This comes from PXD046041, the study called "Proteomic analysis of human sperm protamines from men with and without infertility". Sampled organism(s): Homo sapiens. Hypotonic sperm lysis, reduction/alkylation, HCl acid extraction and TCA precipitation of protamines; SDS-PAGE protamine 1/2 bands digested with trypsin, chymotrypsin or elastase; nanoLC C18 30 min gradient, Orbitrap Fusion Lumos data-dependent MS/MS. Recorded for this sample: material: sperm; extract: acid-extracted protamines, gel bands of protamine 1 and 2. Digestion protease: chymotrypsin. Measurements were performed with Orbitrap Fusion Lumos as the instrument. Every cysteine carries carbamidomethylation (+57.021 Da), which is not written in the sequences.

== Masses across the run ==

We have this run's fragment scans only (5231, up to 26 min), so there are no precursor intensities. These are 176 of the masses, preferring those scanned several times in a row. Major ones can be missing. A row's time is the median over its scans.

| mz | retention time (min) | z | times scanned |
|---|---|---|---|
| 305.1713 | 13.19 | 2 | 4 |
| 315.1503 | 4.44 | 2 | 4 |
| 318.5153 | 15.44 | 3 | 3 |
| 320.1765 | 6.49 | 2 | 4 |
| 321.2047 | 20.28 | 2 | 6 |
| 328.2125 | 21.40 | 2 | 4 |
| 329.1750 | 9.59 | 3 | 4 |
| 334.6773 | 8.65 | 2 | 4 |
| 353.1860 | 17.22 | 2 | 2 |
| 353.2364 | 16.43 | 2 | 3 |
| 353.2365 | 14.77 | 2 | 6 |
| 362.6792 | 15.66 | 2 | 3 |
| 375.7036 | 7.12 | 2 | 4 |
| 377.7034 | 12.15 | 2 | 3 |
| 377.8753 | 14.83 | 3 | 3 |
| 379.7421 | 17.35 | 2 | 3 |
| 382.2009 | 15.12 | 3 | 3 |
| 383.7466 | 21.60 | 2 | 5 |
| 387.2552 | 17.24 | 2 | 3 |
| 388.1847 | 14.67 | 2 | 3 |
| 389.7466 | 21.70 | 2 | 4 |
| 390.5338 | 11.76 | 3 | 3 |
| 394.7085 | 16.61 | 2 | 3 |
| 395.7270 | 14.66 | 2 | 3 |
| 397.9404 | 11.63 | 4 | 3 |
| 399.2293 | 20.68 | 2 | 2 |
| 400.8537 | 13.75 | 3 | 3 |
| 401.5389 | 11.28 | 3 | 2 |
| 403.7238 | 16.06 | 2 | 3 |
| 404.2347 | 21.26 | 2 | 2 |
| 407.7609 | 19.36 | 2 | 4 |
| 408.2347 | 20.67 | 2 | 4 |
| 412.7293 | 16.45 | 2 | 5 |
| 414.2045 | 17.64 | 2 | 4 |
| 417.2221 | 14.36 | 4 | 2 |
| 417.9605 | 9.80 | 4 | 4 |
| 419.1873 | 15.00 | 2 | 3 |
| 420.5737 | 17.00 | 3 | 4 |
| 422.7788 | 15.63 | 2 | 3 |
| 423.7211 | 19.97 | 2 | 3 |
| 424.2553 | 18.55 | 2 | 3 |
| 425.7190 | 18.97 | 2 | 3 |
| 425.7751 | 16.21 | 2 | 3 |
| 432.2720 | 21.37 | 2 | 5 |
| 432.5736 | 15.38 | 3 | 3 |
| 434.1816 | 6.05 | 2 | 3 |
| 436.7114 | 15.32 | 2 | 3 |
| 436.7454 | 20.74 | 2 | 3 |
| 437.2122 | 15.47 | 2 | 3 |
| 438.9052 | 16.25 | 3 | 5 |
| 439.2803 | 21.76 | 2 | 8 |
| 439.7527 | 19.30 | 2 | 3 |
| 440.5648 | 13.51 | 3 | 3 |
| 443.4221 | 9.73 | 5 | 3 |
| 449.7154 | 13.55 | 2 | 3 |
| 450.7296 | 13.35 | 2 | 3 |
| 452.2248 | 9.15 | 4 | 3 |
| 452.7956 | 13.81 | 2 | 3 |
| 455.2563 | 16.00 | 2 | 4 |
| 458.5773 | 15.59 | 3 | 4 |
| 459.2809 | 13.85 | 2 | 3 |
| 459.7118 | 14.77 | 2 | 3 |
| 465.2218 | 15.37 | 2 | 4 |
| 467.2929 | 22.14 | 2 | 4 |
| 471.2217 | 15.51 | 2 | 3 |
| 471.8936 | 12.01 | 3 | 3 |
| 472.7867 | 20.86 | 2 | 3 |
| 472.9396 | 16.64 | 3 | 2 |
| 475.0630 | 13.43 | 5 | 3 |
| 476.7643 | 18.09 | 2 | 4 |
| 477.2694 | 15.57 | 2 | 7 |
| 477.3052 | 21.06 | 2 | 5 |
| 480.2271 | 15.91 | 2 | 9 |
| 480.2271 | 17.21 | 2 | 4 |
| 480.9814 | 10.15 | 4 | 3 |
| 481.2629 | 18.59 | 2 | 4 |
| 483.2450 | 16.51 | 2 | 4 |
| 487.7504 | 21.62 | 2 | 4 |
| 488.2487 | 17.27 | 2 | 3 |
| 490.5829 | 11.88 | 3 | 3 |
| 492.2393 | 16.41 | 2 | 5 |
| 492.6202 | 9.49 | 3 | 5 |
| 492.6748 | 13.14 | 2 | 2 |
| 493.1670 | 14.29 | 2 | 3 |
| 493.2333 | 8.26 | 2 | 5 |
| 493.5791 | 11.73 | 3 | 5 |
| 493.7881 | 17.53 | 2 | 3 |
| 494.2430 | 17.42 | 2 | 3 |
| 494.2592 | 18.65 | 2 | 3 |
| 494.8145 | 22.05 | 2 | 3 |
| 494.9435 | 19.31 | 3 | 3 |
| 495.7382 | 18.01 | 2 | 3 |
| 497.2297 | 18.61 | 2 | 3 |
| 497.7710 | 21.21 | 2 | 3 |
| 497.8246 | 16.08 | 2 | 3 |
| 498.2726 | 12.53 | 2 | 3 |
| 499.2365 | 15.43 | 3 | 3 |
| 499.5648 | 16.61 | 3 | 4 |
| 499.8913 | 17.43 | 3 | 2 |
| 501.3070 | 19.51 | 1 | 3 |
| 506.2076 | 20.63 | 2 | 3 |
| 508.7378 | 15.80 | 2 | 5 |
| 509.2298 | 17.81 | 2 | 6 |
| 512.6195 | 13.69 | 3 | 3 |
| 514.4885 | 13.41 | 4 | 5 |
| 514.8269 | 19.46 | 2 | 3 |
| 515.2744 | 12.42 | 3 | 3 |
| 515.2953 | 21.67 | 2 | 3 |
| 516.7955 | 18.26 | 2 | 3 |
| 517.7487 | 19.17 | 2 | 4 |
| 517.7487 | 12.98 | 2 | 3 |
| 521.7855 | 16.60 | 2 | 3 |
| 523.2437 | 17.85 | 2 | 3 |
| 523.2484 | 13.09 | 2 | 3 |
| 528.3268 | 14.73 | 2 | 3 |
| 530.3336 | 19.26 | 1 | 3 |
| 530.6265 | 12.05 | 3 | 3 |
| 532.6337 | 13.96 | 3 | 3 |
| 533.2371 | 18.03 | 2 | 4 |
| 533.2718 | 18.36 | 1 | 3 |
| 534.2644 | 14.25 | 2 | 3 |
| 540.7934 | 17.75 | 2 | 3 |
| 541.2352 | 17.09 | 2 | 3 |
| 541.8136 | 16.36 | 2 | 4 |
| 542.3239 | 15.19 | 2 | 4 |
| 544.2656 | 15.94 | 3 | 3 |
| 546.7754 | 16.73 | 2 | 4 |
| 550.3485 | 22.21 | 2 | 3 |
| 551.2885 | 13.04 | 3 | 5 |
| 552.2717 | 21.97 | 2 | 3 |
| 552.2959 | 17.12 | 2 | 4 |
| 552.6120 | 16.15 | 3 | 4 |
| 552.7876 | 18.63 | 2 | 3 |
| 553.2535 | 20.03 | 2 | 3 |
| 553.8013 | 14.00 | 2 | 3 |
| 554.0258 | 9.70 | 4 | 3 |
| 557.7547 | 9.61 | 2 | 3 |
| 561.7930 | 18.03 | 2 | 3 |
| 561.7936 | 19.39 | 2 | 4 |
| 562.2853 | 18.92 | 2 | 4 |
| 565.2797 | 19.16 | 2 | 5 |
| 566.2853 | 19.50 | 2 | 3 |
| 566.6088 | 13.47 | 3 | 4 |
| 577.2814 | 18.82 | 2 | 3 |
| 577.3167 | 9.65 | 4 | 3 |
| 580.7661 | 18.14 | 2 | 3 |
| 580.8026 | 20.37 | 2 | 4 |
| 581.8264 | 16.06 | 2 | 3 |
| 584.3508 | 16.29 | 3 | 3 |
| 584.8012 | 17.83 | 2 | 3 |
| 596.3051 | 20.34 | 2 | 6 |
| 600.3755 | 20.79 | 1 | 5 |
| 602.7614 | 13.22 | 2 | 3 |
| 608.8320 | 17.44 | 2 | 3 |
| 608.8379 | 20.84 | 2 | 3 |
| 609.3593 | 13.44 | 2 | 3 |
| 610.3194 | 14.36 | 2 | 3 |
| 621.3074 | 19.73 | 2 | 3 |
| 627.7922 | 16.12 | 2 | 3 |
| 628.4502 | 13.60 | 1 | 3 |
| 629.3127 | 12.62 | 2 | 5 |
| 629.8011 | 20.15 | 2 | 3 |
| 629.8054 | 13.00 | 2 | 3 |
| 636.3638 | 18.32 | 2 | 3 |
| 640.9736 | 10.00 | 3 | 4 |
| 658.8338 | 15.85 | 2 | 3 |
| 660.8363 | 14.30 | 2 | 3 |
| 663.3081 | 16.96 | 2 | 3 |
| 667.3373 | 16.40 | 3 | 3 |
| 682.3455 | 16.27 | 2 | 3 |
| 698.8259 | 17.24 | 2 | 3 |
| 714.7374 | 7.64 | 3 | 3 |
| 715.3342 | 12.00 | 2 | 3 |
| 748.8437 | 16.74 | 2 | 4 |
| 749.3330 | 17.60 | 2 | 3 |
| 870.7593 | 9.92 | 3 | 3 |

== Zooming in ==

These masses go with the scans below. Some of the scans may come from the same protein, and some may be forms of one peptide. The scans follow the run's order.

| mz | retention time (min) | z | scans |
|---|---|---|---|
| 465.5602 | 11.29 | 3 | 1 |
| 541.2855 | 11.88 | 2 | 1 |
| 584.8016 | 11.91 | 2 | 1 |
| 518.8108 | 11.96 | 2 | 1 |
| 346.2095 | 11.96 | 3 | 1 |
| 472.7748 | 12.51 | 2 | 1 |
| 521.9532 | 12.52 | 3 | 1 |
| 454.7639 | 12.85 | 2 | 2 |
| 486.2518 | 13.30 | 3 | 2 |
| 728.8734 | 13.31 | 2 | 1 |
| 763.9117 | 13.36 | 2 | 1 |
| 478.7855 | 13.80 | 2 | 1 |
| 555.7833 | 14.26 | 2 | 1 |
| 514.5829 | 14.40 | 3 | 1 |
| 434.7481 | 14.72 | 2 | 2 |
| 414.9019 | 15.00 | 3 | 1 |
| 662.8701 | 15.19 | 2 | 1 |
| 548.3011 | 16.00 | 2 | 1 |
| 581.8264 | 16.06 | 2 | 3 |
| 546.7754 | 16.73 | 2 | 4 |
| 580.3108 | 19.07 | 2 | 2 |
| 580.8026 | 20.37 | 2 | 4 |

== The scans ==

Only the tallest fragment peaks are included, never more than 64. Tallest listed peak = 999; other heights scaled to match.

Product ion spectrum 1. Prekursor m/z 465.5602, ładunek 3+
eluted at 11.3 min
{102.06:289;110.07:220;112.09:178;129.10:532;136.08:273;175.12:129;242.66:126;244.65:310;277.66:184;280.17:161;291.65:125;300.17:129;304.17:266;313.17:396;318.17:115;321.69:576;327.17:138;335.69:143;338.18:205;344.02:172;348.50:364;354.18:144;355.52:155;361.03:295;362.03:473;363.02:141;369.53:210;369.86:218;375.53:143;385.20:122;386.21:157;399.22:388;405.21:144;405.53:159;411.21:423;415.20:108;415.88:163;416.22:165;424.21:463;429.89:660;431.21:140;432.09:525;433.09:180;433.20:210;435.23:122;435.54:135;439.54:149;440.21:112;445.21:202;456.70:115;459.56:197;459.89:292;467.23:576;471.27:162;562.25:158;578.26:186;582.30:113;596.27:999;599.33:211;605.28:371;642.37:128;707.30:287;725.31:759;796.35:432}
Annotated peaks:
* 102.06 = E immonium
* 112.09 = R-NH3 immonium
* 136.08 = Y immonium
* 291.65 = b5-NH3^2
* 300.17 = b5^2
* 327.17 = b6-NH3^2
* 335.69 = b6^2
* 338.18 = y2
* 459.56 = prec-H2O^3
* 459.89 = prec-NH3^3
* 467.23 = y3
* 471.27 = b4
* 578.26 = y4-H2O
* 582.30 = b5-NH3
* 596.27 = y4
* 599.33 = b5
* 605.28 = y9^2
* 707.30 = y5-H2O
* 725.31 = y5
* 796.35 = y6
Interpretation: GKREQAEEERY
ID confidence: very high, 99%
Not ruled out: nothing close
Protein: ATPase inhibitor, mitochondrial (ATP5IF1, Q9UII2)

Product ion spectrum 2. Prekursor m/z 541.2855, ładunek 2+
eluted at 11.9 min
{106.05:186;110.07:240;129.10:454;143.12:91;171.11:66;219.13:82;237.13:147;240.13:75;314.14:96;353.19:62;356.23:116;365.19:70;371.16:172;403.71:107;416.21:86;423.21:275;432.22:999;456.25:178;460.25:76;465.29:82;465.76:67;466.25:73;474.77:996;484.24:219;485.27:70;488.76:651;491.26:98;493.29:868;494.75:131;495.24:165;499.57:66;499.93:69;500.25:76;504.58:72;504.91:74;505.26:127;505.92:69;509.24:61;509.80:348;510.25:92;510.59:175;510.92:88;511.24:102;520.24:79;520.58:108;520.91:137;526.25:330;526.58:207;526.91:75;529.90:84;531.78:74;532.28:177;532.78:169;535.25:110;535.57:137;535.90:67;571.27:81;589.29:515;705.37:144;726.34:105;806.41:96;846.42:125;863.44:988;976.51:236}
Annotated peaks:
* 106.05 = y1
* 110.07 = H immonium
* 143.12 = internal GI-CO
* 171.11 = internal GI
* 219.13 = y2
* 237.13 = internal VH
* 240.13 = b2-NH3
* 314.14 = internal PDT
* 353.19 = b6^2
* 356.23 = b3
* 365.19 = internal QVH
* 371.16 = internal PDTG
* 403.71 = b7^2
* 423.21 = b8-H2O^2
* 432.22 = b8^2
* 465.29 = a4
* 484.24 = internal PDTGI
* 488.76 = b9^2
* 493.29 = b4
* 532.28 = prec-H2O^2
* 532.78 = prec-NH3^2
* 571.27 = y6-H2O
* 589.29 = y6
* 705.37 = b6
* 726.34 = y7
* 806.41 = b7
* 863.44 = b8
* 976.51 = b9
Interpretation: KQVHPDTGIS
ID confidence: very high, 99%
Not ruled out: nothing close
Protein: Histone H2B type 1-A (H2BC1, Q96A08) (or a close relative)

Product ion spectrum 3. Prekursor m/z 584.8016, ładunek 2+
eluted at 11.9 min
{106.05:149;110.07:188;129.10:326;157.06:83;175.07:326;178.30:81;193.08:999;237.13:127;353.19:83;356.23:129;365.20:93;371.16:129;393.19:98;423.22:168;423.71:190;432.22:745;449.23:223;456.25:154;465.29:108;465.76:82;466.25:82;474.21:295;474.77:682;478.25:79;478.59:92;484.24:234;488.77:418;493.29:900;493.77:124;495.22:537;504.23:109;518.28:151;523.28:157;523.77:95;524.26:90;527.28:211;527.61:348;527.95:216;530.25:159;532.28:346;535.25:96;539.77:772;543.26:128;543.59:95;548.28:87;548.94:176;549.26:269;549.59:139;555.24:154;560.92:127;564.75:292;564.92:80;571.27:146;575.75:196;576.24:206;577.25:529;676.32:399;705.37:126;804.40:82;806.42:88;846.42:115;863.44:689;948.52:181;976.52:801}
Compared with scan 2, this peptide measures about 87.03 Da heavier. Recurring here: scan 2's b6, b6^2, b7, b8, b8^2, b9, b9^2 and y1. Shifted by that mass: scan 2's y6 to 676.32 (y7 here).
Annotated peaks:
* 106.05 = y1
* 110.07 = H immonium
* 175.07 = y2-H2O
* 193.08 = y2
* 237.13 = internal VH
* 353.19 = b6^2
* 356.23 = b3
* 365.20 = internal QVH
* 371.16 = internal PDTG
* 423.22 = b8-H2O^2
* 423.71 = b8-NH3^2
* 432.22 = b8^2
* 465.29 = a4
* 484.24 = internal PDTGI
* 488.77 = b9^2
* 493.29 = b4
* 523.28 = b10-H2O^2
* 523.77 = b10-NH3^2
* 532.28 = b10^2
* 571.27 = internal PDTGIS
* 676.32 = y7
* 705.37 = b6
* 806.42 = b7
* 846.42 = b8-NH3
* 863.44 = b8
* 976.52 = b9
Interpretation: KQVHPDTGISS
ID confidence: very high, 99%
Not ruled out: nothing close
Protein: Histone H2B type 1-A (H2BC1, Q96A08) (or a close relative)

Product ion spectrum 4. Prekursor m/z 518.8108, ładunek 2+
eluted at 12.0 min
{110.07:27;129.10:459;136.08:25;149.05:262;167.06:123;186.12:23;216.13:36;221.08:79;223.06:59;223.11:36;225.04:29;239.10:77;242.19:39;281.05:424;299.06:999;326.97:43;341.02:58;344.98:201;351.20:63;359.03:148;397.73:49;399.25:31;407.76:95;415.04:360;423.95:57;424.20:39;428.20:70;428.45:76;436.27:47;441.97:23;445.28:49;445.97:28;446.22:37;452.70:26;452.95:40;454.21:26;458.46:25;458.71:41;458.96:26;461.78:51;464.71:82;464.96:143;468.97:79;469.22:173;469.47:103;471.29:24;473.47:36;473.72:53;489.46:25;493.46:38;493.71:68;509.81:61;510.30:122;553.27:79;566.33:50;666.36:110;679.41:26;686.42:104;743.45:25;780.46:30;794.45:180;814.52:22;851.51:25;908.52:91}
Annotated peaks:
* 186.12 = b2
* 223.11 = y2
* 351.20 = y3
* 399.25 = b8-NH3^2
* 407.76 = b8^2
* 436.27 = b9^2
* 471.29 = b5
* 509.81 = prec-H2O^2
* 510.30 = prec-NH3^2
* 566.33 = y5
* 679.41 = y6
* 686.42 = b7
* 780.46 = y7
* 814.52 = b8
* 851.51 = y8
* 908.52 = y9
Interpretation: KGATISKKGF
ID confidence: high, 90%
Not ruled out: nothing close
Protein: Histone H2B type 1-A (H2BC1, Q96A08)

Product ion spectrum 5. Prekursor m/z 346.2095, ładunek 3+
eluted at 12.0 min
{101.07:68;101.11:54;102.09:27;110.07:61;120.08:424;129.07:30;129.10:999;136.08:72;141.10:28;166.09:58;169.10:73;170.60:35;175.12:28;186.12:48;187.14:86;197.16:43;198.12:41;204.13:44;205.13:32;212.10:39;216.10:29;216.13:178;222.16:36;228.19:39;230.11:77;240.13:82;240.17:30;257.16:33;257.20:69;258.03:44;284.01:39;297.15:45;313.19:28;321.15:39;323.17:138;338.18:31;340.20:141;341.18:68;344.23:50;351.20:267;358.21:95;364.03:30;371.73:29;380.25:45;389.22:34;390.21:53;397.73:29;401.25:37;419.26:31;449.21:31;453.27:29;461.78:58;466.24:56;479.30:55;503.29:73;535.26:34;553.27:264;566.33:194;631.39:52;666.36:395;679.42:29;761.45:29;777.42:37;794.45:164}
The same neutral mass as scan 4, at another charge and at about the same time. Shared peaks include scan 4's b2, y3, y5 and y6.
Annotated peaks:
* 101.11 = a1
* 120.08 = b3-H2O^2
* 166.09 = y1
* 169.10 = b2-NH3
* 170.60 = b4-H2O^2
* 186.12 = b2
* 212.10 = internal GAT-H2O
* 230.11 = internal GAT
* 240.13 = b3-NH3
* 257.16 = b3
* 341.18 = b4-NH3
* 344.23 = internal SKK
* 351.20 = y3
* 358.21 = b4
* 401.25 = internal SKKG
* 479.30 = y4
* 566.33 = y5
* 679.42 = y6
Interpretation: KGATISKKGF
ID confidence: very high, 99%
Not ruled out: nothing close
Protein: Histone H2B type 1-A (H2BC1, Q96A08)

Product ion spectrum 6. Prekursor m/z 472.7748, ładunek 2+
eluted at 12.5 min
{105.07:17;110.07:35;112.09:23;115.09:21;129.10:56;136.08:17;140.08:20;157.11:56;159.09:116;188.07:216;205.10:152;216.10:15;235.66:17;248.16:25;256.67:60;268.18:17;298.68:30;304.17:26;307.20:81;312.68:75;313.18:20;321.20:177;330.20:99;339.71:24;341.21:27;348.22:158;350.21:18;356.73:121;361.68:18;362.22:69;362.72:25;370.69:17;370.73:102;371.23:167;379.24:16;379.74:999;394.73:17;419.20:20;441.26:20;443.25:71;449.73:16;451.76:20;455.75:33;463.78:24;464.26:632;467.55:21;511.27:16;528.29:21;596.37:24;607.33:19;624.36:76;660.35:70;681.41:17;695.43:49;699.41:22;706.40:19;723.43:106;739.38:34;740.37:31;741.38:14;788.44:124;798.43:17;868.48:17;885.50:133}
Annotated peaks:
* 112.09 = R-NH3 immonium
* 159.09 = W immonium
* 205.10 = y1
* 248.16 = b4-NH3^2
* 256.67 = b4^2
* 268.18 = b2-NH3
* 304.17 = y2
* 312.68 = b5-NH3^2
* 321.20 = b5^2
* 362.22 = b6-NH3^2
* 370.73 = b6^2
* 394.73 = y6^2
* 464.26 = prec-NH3^2
* 624.36 = b5-NH3
* 660.35 = y5
* 723.43 = b6-NH3
* 788.44 = y6
Interpretation: RKAREVW
ID confidence: very high, 99%
Not ruled out: nothing close
Protein: Testis-specific H1 histone (H1-7, Q75WM6)

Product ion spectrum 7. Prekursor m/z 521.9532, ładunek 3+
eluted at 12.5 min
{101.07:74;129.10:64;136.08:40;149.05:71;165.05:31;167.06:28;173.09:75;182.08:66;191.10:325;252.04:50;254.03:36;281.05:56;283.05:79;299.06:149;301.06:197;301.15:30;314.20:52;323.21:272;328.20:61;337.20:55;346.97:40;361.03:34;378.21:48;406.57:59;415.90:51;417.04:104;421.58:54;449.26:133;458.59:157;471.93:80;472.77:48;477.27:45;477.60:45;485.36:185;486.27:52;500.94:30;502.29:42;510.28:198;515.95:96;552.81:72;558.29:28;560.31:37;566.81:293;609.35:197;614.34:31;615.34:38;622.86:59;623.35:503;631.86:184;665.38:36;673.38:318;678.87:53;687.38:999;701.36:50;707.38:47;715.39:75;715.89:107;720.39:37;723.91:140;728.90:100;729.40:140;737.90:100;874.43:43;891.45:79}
Annotated peaks:
* 101.07 = Q immonium
* 173.09 = y2-H2O
* 191.10 = y2
* 301.15 = y3-H2O
* 328.20 = b6-H2O^2
* 337.20 = b6^2
* 486.27 = internal SREI
* 502.29 = b9^2
* 515.95 = prec-H2O^3
* 558.29 = b10-NH3^2
* 560.31 = b5
* 566.81 = b10^2
* 623.35 = b11^2
* 678.87 = b12-NH3^2
* 687.38 = b12^2
* 728.90 = b13-H2O^2
* 729.40 = b13-NH3^2
* 737.90 = b13^2
* 874.43 = y8-NH3
* 891.45 = y8
Interpretation: SKRSTISSREIQTA
ID confidence: very high, 99%
Not ruled out: nothing close
Protein: Histone H2B type 1-A (H2BC1, Q96A08)

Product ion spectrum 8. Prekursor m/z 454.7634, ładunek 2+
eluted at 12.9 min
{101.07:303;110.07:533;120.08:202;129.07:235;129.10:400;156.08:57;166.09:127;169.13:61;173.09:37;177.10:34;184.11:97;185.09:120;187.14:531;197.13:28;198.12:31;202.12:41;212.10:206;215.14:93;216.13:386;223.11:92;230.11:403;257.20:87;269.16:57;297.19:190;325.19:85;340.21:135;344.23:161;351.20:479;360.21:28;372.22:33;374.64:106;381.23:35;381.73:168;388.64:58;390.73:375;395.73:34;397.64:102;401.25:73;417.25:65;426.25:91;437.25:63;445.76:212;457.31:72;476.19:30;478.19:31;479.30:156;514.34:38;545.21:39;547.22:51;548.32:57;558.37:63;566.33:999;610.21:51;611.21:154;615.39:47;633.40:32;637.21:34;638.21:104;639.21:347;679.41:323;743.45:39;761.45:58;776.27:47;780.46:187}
Against scan 5, this peptide measures about 128.09 Da lighter. Recurring here: scan 5's y1, y3, y4, y5 and y6. Moved by the same mass: scan 5's b3 to 129.07 (b2 here), b4 to 230.11 (b3 here).
Annotated peaks:
* 101.07 = a2
* 120.08 = F immonium
* 129.07 = b2
* 166.09 = y1
* 173.09 = internal AT
* 187.14 = internal TI-CO
* 197.13 = internal TI-H2O
* 198.12 = internal SK-H2O
* 202.12 = a3
* 212.10 = b3-H2O
* 215.14 = internal TI
* 216.13 = internal SK
* 223.11 = y2
* 230.11 = b3
* 257.20 = internal KK
* 325.19 = b4-H2O
* 340.21 = y6^2
* 344.23 = internal SKK
* 351.20 = y3
* 372.22 = b8^2
* 381.73 = y7-H2O^2
* 390.73 = y7^2
* 401.25 = internal SKKG
* 417.25 = y8-H2O^2
* 426.25 = y8^2
* 445.76 = prec-H2O^2
* 457.31 = internal ISKK
* 479.30 = y4
* 548.32 = y5-H2O
* 566.33 = y5
* 679.41 = y6
* 743.45 = b8
* 780.46 = y7
Interpretation: GATISKKGF
ID confidence: very high, 99%
Not ruled out: nothing close
Protein: Histone H2B type 1-A (H2BC1, Q96A08)

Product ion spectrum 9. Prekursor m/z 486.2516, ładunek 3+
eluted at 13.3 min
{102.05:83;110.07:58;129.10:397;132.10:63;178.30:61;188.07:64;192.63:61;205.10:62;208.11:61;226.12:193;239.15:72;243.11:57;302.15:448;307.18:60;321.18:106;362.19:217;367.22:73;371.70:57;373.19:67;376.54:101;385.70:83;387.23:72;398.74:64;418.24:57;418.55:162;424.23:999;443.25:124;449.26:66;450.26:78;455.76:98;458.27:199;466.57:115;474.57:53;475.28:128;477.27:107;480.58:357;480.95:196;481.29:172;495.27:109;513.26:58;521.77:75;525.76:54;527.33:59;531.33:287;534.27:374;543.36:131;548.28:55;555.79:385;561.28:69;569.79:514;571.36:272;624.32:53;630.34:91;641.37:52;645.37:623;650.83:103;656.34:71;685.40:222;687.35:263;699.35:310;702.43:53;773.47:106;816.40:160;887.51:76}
Annotated peaks:
* 102.05 = E immonium
* 192.63 = b3^2
* 205.10 = y1
* 302.15 = y2
* 321.18 = b5^2
* 367.22 = b3-NH3
* 373.19 = y3
* 385.70 = b6^2
* 480.58 = prec-NH3^3
* 495.27 = b4-NH3
* 534.27 = b9-NH3^2
* 569.79 = b10-NH3^2
* 624.32 = b5-NH3
* 630.34 = y5
* 650.83 = y11^2
* 687.35 = y6
* 816.40 = y7
Interpretation: RARQEEGTRAPW
ID confidence: very high, 99%
Not ruled out: nothing close
Protein: Testis-specific H1 histone (H1-7, Q75WM6)

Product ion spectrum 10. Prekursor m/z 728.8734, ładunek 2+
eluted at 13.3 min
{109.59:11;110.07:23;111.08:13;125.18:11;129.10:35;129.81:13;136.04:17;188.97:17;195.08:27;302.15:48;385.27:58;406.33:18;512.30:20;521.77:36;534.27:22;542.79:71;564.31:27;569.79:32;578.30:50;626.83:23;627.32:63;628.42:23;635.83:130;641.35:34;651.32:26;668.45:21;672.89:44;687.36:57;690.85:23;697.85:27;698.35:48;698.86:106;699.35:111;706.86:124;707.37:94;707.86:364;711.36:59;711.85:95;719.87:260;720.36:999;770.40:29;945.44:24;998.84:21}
Annotated peaks:
* 302.15 = y2
* 512.30 = b4
* 534.27 = b9-NH3^2
* 542.79 = b9^2
* 569.79 = b10-NH3^2
* 578.30 = b10^2
* 626.83 = b11^2
* 641.35 = b5
* 687.36 = y6
* 719.87 = prec-H2O^2
* 720.36 = prec-NH3^2
* 770.40 = b6
* 945.44 = y8
Interpretation: RARQEEGTRAPW
ID confidence: very high, 99%
Not ruled out: nothing close
Protein: Testis-specific H1 histone (H1-7, Q75WM6)

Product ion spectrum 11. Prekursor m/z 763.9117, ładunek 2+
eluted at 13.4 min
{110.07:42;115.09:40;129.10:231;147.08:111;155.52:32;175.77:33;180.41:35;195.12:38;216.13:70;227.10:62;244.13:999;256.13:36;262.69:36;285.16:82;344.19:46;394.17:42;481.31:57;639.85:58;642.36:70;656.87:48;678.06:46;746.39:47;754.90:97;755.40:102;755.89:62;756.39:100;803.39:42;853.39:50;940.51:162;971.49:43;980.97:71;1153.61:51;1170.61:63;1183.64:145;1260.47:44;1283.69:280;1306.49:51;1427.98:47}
Annotated peaks:
* 147.08 = y1
* 216.13 = b2
* 227.10 = y2-NH3
* 244.13 = y2
* 256.13 = b3-NH3
* 344.19 = b4
* 481.31 = internal PAKAL
* 642.36 = b14^2
* 754.90 = prec-H2O^2
* 755.40 = prec-NH3^2
* 803.39 = b9
* 971.49 = b11
* 1170.61 = b13
* 1183.64 = y12
* 1283.69 = b14
Interpretation: SKGAPSTSSPAKALPQ
ID confidence: high, 90%
Not ruled out: nothing close
Protein: Leucine-rich repeat-containing protein 37A2 (LRRC37A2, A6NM11) (or a close relative)

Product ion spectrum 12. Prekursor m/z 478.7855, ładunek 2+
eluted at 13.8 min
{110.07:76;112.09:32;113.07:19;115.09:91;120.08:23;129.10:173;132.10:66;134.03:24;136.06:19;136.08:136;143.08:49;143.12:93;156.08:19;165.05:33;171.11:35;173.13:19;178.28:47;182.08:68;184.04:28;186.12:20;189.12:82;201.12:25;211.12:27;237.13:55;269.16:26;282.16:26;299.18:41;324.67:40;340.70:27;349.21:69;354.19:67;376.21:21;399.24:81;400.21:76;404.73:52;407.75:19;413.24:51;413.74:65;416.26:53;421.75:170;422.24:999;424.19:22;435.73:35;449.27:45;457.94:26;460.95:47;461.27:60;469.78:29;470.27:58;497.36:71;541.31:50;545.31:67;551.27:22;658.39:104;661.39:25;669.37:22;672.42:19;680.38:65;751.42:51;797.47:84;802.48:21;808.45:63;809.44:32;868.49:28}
Annotated peaks:
* 112.09 = R-NH3 immonium
* 115.09 = a2
* 132.10 = y1
* 143.08 = b2
* 171.11 = y2-H2O
* 189.12 = y2
* 282.16 = b3-NH3
* 299.18 = b3
* 340.70 = b6-NH3^2
* 349.21 = b6^2
* 376.21 = b7-NH3^2
* 399.24 = y4-NH3
* 404.73 = b8-NH3^2
* 407.75 = y7^2
* 413.24 = b8^2
* 416.26 = y4
* 469.78 = prec-H2O^2
* 470.27 = prec-NH3^2
* 541.31 = b5
* 545.31 = y5
* 658.39 = y6
* 680.38 = b6-NH3
* 751.42 = b7-NH3
* 797.47 = y7-NH3
* 808.45 = b8-NH3
* 868.49 = y8-NH3
Interpretation: AARLERAGL
ID confidence: very high, 99%
Not ruled out: nothing close
Protein: Sperm acrosome-associated protein 5 (SPACA5, Q96QH8)

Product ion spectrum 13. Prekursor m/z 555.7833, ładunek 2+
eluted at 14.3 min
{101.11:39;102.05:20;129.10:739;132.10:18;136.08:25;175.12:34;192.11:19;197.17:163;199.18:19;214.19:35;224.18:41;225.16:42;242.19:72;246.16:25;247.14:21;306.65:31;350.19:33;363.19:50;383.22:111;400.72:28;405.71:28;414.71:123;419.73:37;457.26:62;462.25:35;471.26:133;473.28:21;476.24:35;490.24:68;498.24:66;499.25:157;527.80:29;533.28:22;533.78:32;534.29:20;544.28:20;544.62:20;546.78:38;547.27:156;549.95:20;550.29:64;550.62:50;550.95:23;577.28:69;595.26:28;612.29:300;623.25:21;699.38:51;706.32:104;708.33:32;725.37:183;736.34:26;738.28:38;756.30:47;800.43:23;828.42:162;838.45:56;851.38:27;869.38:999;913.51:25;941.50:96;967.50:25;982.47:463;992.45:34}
Annotated peaks:
* 101.11 = a1
* 102.05 = E immonium
* 132.10 = y1
* 136.08 = Y immonium
* 214.19 = a2
* 224.18 = b2-H2O
* 225.16 = b2-NH3
* 242.19 = b2
* 490.24 = b7^2
* 534.29 = b4
* 546.78 = prec-H2O^2
* 547.27 = prec-NH3^2
* 577.28 = y4
* 706.32 = y5
* 851.38 = y6-H2O
* 869.38 = y6
* 982.47 = y7
Interpretation: KIYERCEL
ID confidence: very high, 99%
Not ruled out: nothing close
Protein: Sperm acrosome-associated protein 5 (SPACA5, Q96QH8)

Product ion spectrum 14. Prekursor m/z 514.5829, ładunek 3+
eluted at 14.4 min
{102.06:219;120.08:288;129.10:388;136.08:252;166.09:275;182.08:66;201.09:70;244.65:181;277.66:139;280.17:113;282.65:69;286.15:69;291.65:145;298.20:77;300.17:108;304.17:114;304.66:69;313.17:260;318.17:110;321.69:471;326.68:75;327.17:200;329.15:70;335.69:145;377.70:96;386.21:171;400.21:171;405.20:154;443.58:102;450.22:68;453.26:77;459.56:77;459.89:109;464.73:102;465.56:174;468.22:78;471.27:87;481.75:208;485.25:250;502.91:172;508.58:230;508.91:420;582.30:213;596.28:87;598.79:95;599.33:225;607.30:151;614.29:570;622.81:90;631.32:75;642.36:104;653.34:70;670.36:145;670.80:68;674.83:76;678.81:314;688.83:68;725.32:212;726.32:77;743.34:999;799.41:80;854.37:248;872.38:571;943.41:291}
Against scan 1, this peptide measures about 147.07 Da heavier. Shared peaks include scan 1's b4, b5, b5^2 and b6^2. Moved by the same mass: scan 1's y2 to 485.25 (y3 here), y3 to 614.29 (y4 here), y4 to 743.34 (y5 here), y5 to 872.38 (y6 here), y6 to 943.41 (y7 here).
Annotated peaks:
* 102.06 = E immonium
* 120.08 = F immonium
* 136.08 = Y immonium
* 166.09 = y1
* 201.09 = internal AE
* 291.65 = b5-NH3^2
* 300.17 = b5^2
* 326.68 = b6-H2O^2
* 327.17 = b6-NH3^2
* 329.15 = y2
* 335.69 = b6^2
* 400.21 = b7^2
* 453.26 = b4-H2O
* 464.73 = b8^2
* 468.22 = y3-NH3
* 471.27 = b4
* 485.25 = y3
* 508.58 = prec-H2O^3
* 508.91 = prec-NH3^3
* 582.30 = b5-NH3
* 596.28 = y4-H2O
* 598.79 = b10-NH3^2
* 599.33 = b5
* 607.30 = b10^2
* 614.29 = y4
* 642.36 = a6
* 653.34 = b6-NH3
* 670.36 = b6
* 678.81 = y10^2
* 688.83 = b11^2
* 725.32 = y5-H2O
* 726.32 = y5-NH3
* 743.34 = y5
* 799.41 = b7
* 854.37 = y6-H2O
* 872.38 = y6
* 943.41 = y7
Interpretation: GKREQAEEERYF
ID confidence: very high, 99%
Not ruled out: nothing close
Protein: ATPase inhibitor, mitochondrial (ATP5IF1, Q9UII2)

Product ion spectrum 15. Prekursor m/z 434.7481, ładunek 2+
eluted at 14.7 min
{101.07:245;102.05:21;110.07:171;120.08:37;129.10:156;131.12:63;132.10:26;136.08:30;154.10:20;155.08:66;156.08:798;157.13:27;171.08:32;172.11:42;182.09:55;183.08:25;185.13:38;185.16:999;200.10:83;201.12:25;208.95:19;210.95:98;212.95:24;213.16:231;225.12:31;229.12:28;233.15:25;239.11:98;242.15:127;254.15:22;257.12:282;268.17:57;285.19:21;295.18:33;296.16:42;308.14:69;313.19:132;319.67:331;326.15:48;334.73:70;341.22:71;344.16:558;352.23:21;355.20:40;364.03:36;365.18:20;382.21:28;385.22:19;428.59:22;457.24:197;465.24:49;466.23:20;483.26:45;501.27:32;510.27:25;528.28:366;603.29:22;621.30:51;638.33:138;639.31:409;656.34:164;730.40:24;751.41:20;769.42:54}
Annotated peaks:
* 101.07 = Q immonium
* 110.07 = H immonium
* 156.08 = y1
* 157.13 = internal AI-CO
* 172.11 = internal QA-CO
* 185.13 = internal AI
* 185.16 = a2
* 200.10 = internal QA
* 201.12 = internal IS
* 213.16 = b2
* 229.12 = y4^2
* 239.11 = y2-H2O
* 242.15 = internal LQ
* 257.12 = y2
* 313.19 = internal LQA
* 319.67 = y6-H2O^2
* 326.15 = y3-H2O
* 341.22 = b3
* 344.16 = y3
* 385.22 = y7^2
* 457.24 = y4
* 510.27 = y5-H2O
* 528.28 = y5
* 638.33 = y6-H2O
* 639.31 = y6-NH3
* 656.34 = y6
* 751.41 = y7-H2O
* 769.42 = y7
Interpretation: VLQAISTH
ID confidence: very high, 99%
Not ruled out: nothing close
Protein: Testis-specific H1 histone (H1-7, Q75WM6)

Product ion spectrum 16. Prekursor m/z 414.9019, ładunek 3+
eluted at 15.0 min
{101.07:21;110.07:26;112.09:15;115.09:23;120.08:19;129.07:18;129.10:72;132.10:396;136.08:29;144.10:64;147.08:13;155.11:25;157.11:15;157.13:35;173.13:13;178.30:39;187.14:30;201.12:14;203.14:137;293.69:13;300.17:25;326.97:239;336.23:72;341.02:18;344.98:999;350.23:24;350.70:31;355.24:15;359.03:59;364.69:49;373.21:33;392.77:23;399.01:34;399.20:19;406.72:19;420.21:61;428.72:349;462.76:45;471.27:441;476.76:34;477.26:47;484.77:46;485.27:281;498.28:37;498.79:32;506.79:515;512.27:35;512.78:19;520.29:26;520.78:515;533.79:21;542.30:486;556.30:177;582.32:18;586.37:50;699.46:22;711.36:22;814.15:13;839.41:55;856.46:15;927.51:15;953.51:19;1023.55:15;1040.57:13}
Annotated peaks:
* 101.07 = Q immonium
* 112.09 = R-NH3 immonium
* 132.10 = y1
* 203.14 = y2
* 300.17 = b5^2
* 364.69 = b6^2
* 420.21 = b7-NH3^2
* 428.72 = b7^2
* 476.76 = b8-NH3^2
* 485.27 = b8^2
* 512.27 = b9-NH3^2
* 520.78 = b9^2
* 556.30 = b10^2
* 582.32 = b5-NH3
* 711.36 = b6-NH3
* 839.41 = b7-NH3
Interpretation: RAQSREQLAAL
ID confidence: very high, 99%
Not ruled out: nothing close
Protein: ATPase inhibitor, mitochondrial (ATP5IF1, Q9UII2)

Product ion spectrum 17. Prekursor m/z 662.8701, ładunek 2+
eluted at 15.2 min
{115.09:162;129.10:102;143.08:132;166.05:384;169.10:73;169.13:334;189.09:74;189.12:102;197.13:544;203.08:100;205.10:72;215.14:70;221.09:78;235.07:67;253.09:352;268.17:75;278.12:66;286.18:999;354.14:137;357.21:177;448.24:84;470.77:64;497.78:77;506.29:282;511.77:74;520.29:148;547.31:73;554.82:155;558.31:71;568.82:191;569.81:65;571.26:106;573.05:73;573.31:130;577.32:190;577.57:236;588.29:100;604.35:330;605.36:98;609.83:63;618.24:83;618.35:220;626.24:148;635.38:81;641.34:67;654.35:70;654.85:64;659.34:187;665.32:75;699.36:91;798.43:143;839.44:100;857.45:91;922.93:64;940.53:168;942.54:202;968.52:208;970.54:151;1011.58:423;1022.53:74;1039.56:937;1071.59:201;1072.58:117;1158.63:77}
Annotated peaks:
* 189.12 = y2
* 268.17 = y3-H2O
* 286.18 = y3
* 357.21 = y4
* 511.77 = b10-NH3^2
* 520.29 = b10^2
* 568.82 = b11^2
* 571.26 = b5
* 605.36 = y12^2
* 609.83 = b12-NH3^2
* 618.35 = b12^2
* 654.35 = prec-NH3^2
* 699.36 = b6
* 798.43 = b7
* 968.52 = b9
* 1011.58 = a10
* 1022.53 = b10-NH3
* 1039.56 = b10
Interpretation: DRANNKVGLAPVA
ID confidence: very high, 99%
Not ruled out: nothing close
Protein: Pepsin A (PGA, P00791, Sus scrofa), a common contaminant

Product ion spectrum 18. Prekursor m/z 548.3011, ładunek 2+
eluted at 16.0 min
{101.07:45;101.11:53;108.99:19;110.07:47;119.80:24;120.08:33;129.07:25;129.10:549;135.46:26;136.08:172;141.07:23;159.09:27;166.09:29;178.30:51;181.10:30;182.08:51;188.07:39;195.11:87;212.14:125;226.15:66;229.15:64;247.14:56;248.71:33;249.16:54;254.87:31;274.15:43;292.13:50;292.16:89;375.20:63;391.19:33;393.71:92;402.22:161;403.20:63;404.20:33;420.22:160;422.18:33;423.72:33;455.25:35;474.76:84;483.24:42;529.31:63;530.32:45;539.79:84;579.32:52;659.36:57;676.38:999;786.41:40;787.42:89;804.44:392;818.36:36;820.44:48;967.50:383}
Annotated peaks:
* 101.07 = Q immonium
* 101.11 = a1
* 120.08 = F immonium
* 136.08 = Y immonium
* 166.09 = y1
* 274.15 = b2-H2O
* 292.13 = internal YQ
* 292.16 = b2
* 393.71 = y7-H2O^2
* 402.22 = b3-H2O
* 420.22 = b3
* 579.32 = y5
* 676.38 = y6
* 786.41 = y7-H2O
* 804.44 = y7
* 967.50 = y8
Interpretation: KYQPASVRF
ID confidence: very high, 99%
Not ruled out: nothing close
Protein: Stabilizer of axonemal microtubules 1 (SAXO1, Q8IYX7)

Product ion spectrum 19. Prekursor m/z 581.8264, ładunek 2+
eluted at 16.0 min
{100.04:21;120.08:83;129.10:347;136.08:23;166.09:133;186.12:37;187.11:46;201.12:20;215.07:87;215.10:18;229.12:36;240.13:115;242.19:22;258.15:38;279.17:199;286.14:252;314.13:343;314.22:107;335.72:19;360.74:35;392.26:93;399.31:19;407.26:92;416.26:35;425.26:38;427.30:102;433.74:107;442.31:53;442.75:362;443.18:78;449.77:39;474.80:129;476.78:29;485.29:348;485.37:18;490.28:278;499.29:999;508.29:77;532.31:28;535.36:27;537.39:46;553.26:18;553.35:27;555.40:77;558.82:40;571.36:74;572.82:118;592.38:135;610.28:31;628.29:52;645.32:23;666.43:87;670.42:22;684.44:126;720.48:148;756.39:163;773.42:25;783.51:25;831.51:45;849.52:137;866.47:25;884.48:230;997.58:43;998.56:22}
Annotated peaks:
* 100.04 = b1
* 120.08 = F immonium
* 166.09 = y1
* 186.12 = internal KG
* 187.11 = internal DV-CO
* 201.12 = internal VE-CO
* 215.07 = b2
* 215.10 = internal DV
* 229.12 = internal VE
* 240.13 = internal EK-H2O
* 242.19 = internal KI
* 258.15 = internal EK
* 279.17 = y2
* 286.14 = b5^2
* 314.13 = b3
* 314.22 = internal KGK
* 360.74 = y6^2
* 407.26 = y3
* 416.26 = y7-H2O^2
* 425.26 = y7^2
* 427.30 = internal GKKI
* 433.74 = b8-H2O^2
* 442.31 = internal KGKK
* 442.75 = b8^2
* 443.18 = b4
* 474.80 = y8^2
* 490.28 = b9-H2O^2
* 499.29 = b9^2
* 532.31 = y9^2
* 535.36 = y4
* 553.26 = b5-H2O
* 572.82 = prec-H2O^2
* 592.38 = y5
* 610.28 = b6-H2O
* 628.29 = b6
* 720.48 = y6
* 756.39 = b7
* 831.51 = y7-H2O
* 849.52 = y7
* 866.47 = b8-H2O
* 884.48 = b8
Interpretation: [Acetyl]-GDVEKGKKIF
ID confidence: very high, 99%
Not ruled out: nothing close
Protein: Cytochrome c (CYCS, P99999)

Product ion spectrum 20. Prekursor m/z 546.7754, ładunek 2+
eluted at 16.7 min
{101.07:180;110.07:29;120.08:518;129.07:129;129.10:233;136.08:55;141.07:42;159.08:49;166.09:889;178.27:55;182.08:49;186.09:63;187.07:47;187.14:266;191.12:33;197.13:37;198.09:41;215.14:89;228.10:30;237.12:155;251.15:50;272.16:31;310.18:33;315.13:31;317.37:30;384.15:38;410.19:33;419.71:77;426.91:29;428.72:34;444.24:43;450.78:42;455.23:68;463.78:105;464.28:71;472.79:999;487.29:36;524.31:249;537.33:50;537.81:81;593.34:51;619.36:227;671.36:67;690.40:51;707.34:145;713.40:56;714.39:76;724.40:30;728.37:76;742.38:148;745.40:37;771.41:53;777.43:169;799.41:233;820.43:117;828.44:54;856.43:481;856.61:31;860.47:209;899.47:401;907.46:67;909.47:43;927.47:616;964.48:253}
Annotated peaks:
* 101.07 = a2
* 120.08 = F immonium
* 129.07 = b2
* 166.09 = y1
* 186.09 = b3
* 237.12 = y2
* 315.13 = internal EAGG
* 419.71 = b10-H2O^2
* 428.72 = b10^2
* 455.23 = b11-H2O^2
* 671.36 = b7
* 707.34 = y7
* 714.39 = a8
* 742.38 = b8
* 771.41 = a9
* 799.41 = b9
* 820.43 = y8
* 828.44 = a10
* 856.43 = b10
* 899.47 = a11
* 907.46 = y9
* 909.47 = b11-H2O
* 927.47 = b11
* 964.48 = y10
Interpretation: GAGSIREAGGAF
ID confidence: very high, 99%
Not ruled out: nothing close
Protein: ATPase inhibitor, mitochondrial (ATP5IF1, Q9UII2)

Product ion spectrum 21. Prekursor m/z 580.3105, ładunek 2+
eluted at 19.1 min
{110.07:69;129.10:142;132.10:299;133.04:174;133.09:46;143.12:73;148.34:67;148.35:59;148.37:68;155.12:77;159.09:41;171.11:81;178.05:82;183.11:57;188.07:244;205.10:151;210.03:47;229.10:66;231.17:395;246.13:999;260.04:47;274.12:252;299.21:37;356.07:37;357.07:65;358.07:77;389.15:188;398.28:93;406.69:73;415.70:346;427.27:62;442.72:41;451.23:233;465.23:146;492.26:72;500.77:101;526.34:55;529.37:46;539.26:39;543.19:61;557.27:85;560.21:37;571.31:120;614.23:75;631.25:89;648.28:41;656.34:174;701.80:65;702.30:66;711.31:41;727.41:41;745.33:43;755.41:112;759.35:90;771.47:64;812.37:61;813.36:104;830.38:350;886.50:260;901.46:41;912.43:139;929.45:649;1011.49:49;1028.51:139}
Annotated peaks:
* 132.10 = y1
* 133.04 = a1
* 143.12 = internal AV-CO
* 171.11 = internal AV
* 231.17 = y2
* 246.13 = a2
* 274.12 = b2
* 299.21 = internal KAV
* 389.15 = b3
* 398.28 = internal KAVV
* 406.69 = b8-H2O^2
* 415.70 = b8^2
* 465.23 = b9^2
* 529.37 = y5
* 543.19 = b5-NH3
* 560.21 = b5
* 571.31 = prec-H2O^2
* 614.23 = b6-NH3
* 631.25 = b6
* 759.35 = b7
* 771.47 = y8
* 812.37 = b8-H2O
* 813.36 = b8-NH3
* 830.38 = b8
* 886.50 = y9
* 912.43 = b9-NH3
* 929.45 = b9
* 1011.49 = b10-NH3
* 1028.51 = b10
Interpretation: CLDNGAKAVVL
ID confidence: very high, 99%
Not ruled out: nothing close
Protein: Phosphoglycerate kinase 2 (PGK2, P07205)

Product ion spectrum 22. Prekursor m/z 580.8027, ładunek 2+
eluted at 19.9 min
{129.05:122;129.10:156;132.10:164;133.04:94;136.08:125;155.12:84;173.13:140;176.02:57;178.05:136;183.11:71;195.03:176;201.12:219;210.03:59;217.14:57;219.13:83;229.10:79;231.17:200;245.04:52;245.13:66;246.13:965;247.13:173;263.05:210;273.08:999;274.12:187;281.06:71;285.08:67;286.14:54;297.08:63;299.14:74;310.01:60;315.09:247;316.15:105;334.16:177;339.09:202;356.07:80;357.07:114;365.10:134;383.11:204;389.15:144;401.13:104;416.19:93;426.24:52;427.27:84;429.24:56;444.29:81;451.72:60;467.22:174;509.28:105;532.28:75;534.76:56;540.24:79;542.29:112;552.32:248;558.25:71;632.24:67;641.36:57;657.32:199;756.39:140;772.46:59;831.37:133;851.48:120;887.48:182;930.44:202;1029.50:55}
Compared with scan 21, the neutral mass is about 0.98 Da heavier. The peaks in common include that scan's b2, b3, y1 and y2. Shifted by that mass, divided by the ion's charge: scan 21's b6 to 632.24, b8 to 831.37, b8^2 to 416.19, b9 to 930.44, b10 to 1029.50.
Annotated peaks:
* 132.10 = y1
* 133.04 = a1
* 231.17 = y2
* 246.13 = a2
* 274.12 = b2
* 389.15 = b3
* 416.19 = b8^2
* 632.24 = b6
* 772.46 = y8
* 831.37 = b8
* 887.48 = y9
* 930.44 = b9
* 1029.50 = b10
Interpretation: CLDN[Deamidated]GAKAVVL
ID confidence: high, 95%
Not ruled out: nothing close
Protein: Phosphoglycerate kinase 2 (PGK2, P07205)

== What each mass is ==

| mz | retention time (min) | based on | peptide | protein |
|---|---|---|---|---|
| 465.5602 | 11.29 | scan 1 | GKREQAEEERY | ATP5IF1 |
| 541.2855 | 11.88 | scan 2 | KQVHPDTGIS | H2BC1 (or a close relative) |
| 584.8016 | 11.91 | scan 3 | KQVHPDTGISS | H2BC1 (or a close relative) |
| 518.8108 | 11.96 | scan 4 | KGATISKKGF | H2BC1 |
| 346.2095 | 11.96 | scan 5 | KGATISKKGF | H2BC1 |
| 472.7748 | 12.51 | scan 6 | RKAREVW | H1-7 |
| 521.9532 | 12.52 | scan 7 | SKRSTISSREIQTA | H2BC1 |
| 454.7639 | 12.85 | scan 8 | GATISKKGF | H2BC1 |
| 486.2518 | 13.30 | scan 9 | RARQEEGTRAPW | H1-7 |
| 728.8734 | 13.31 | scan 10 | RARQEEGTRAPW | H1-7 |
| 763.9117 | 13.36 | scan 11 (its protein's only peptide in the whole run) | SKGAPSTSSPAKALPQ | LRRC37A2 (or a close relative) (rests on one peptide) |
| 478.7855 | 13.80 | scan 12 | AARLERAGL | SPACA5 |
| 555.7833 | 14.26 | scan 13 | KIYERCEL | SPACA5 |
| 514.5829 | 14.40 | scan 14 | GKREQAEEERYF | ATP5IF1 |
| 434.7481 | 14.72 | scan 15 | VLQAISTH | H1-7 |
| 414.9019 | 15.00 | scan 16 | RAQSREQLAAL | ATP5IF1 |
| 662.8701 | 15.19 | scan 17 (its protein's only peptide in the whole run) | DRANNKVGLAPVA | PGA of Sus scrofa, a contaminant (rests on one peptide) |
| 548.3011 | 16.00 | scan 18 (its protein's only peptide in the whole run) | KYQPASVRF | SAXO1 (rests on one peptide) |
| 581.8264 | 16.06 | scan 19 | [Acetyl]-GDVEKGKKIF | CYCS |
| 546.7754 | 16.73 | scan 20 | GAGSIREAGGAF | ATP5IF1 |
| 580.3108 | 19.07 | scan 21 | CLDNGAKAVVL | PGK2 |
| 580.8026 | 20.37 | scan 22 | CLDN[Deamidated]GAKAVVL | PGK2 |

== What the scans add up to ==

- Scans 1, 14, 16 and 20: 4 peptides of ATPase inhibitor, mitochondrial (ATP5IF1, Q9UII2). These scans cover residues 36-70 of its 106 residues.
- Scans 2, 3, 4, 5, 7 and 8: 5 peptides of Histone H2B type 1-A (H2BC1, Q96A08). These scans cover residues 7-16, 48-58 and 86-99 of its 127 residues. 2 of the peptides could also come from a close relative.
- Scans 6, 9, 10 and 15: 3 peptides of Testis-specific H1 histone (H1-7, Q75WM6). These scans cover residues 64-71, 134-145 and 166-172 of its 255 residues.
- Scans 12 and 13: 2 peptides of Sperm acrosome-associated protein 5 (SPACA5, Q96QH8). These scans cover residues 22-38 of its 159 residues.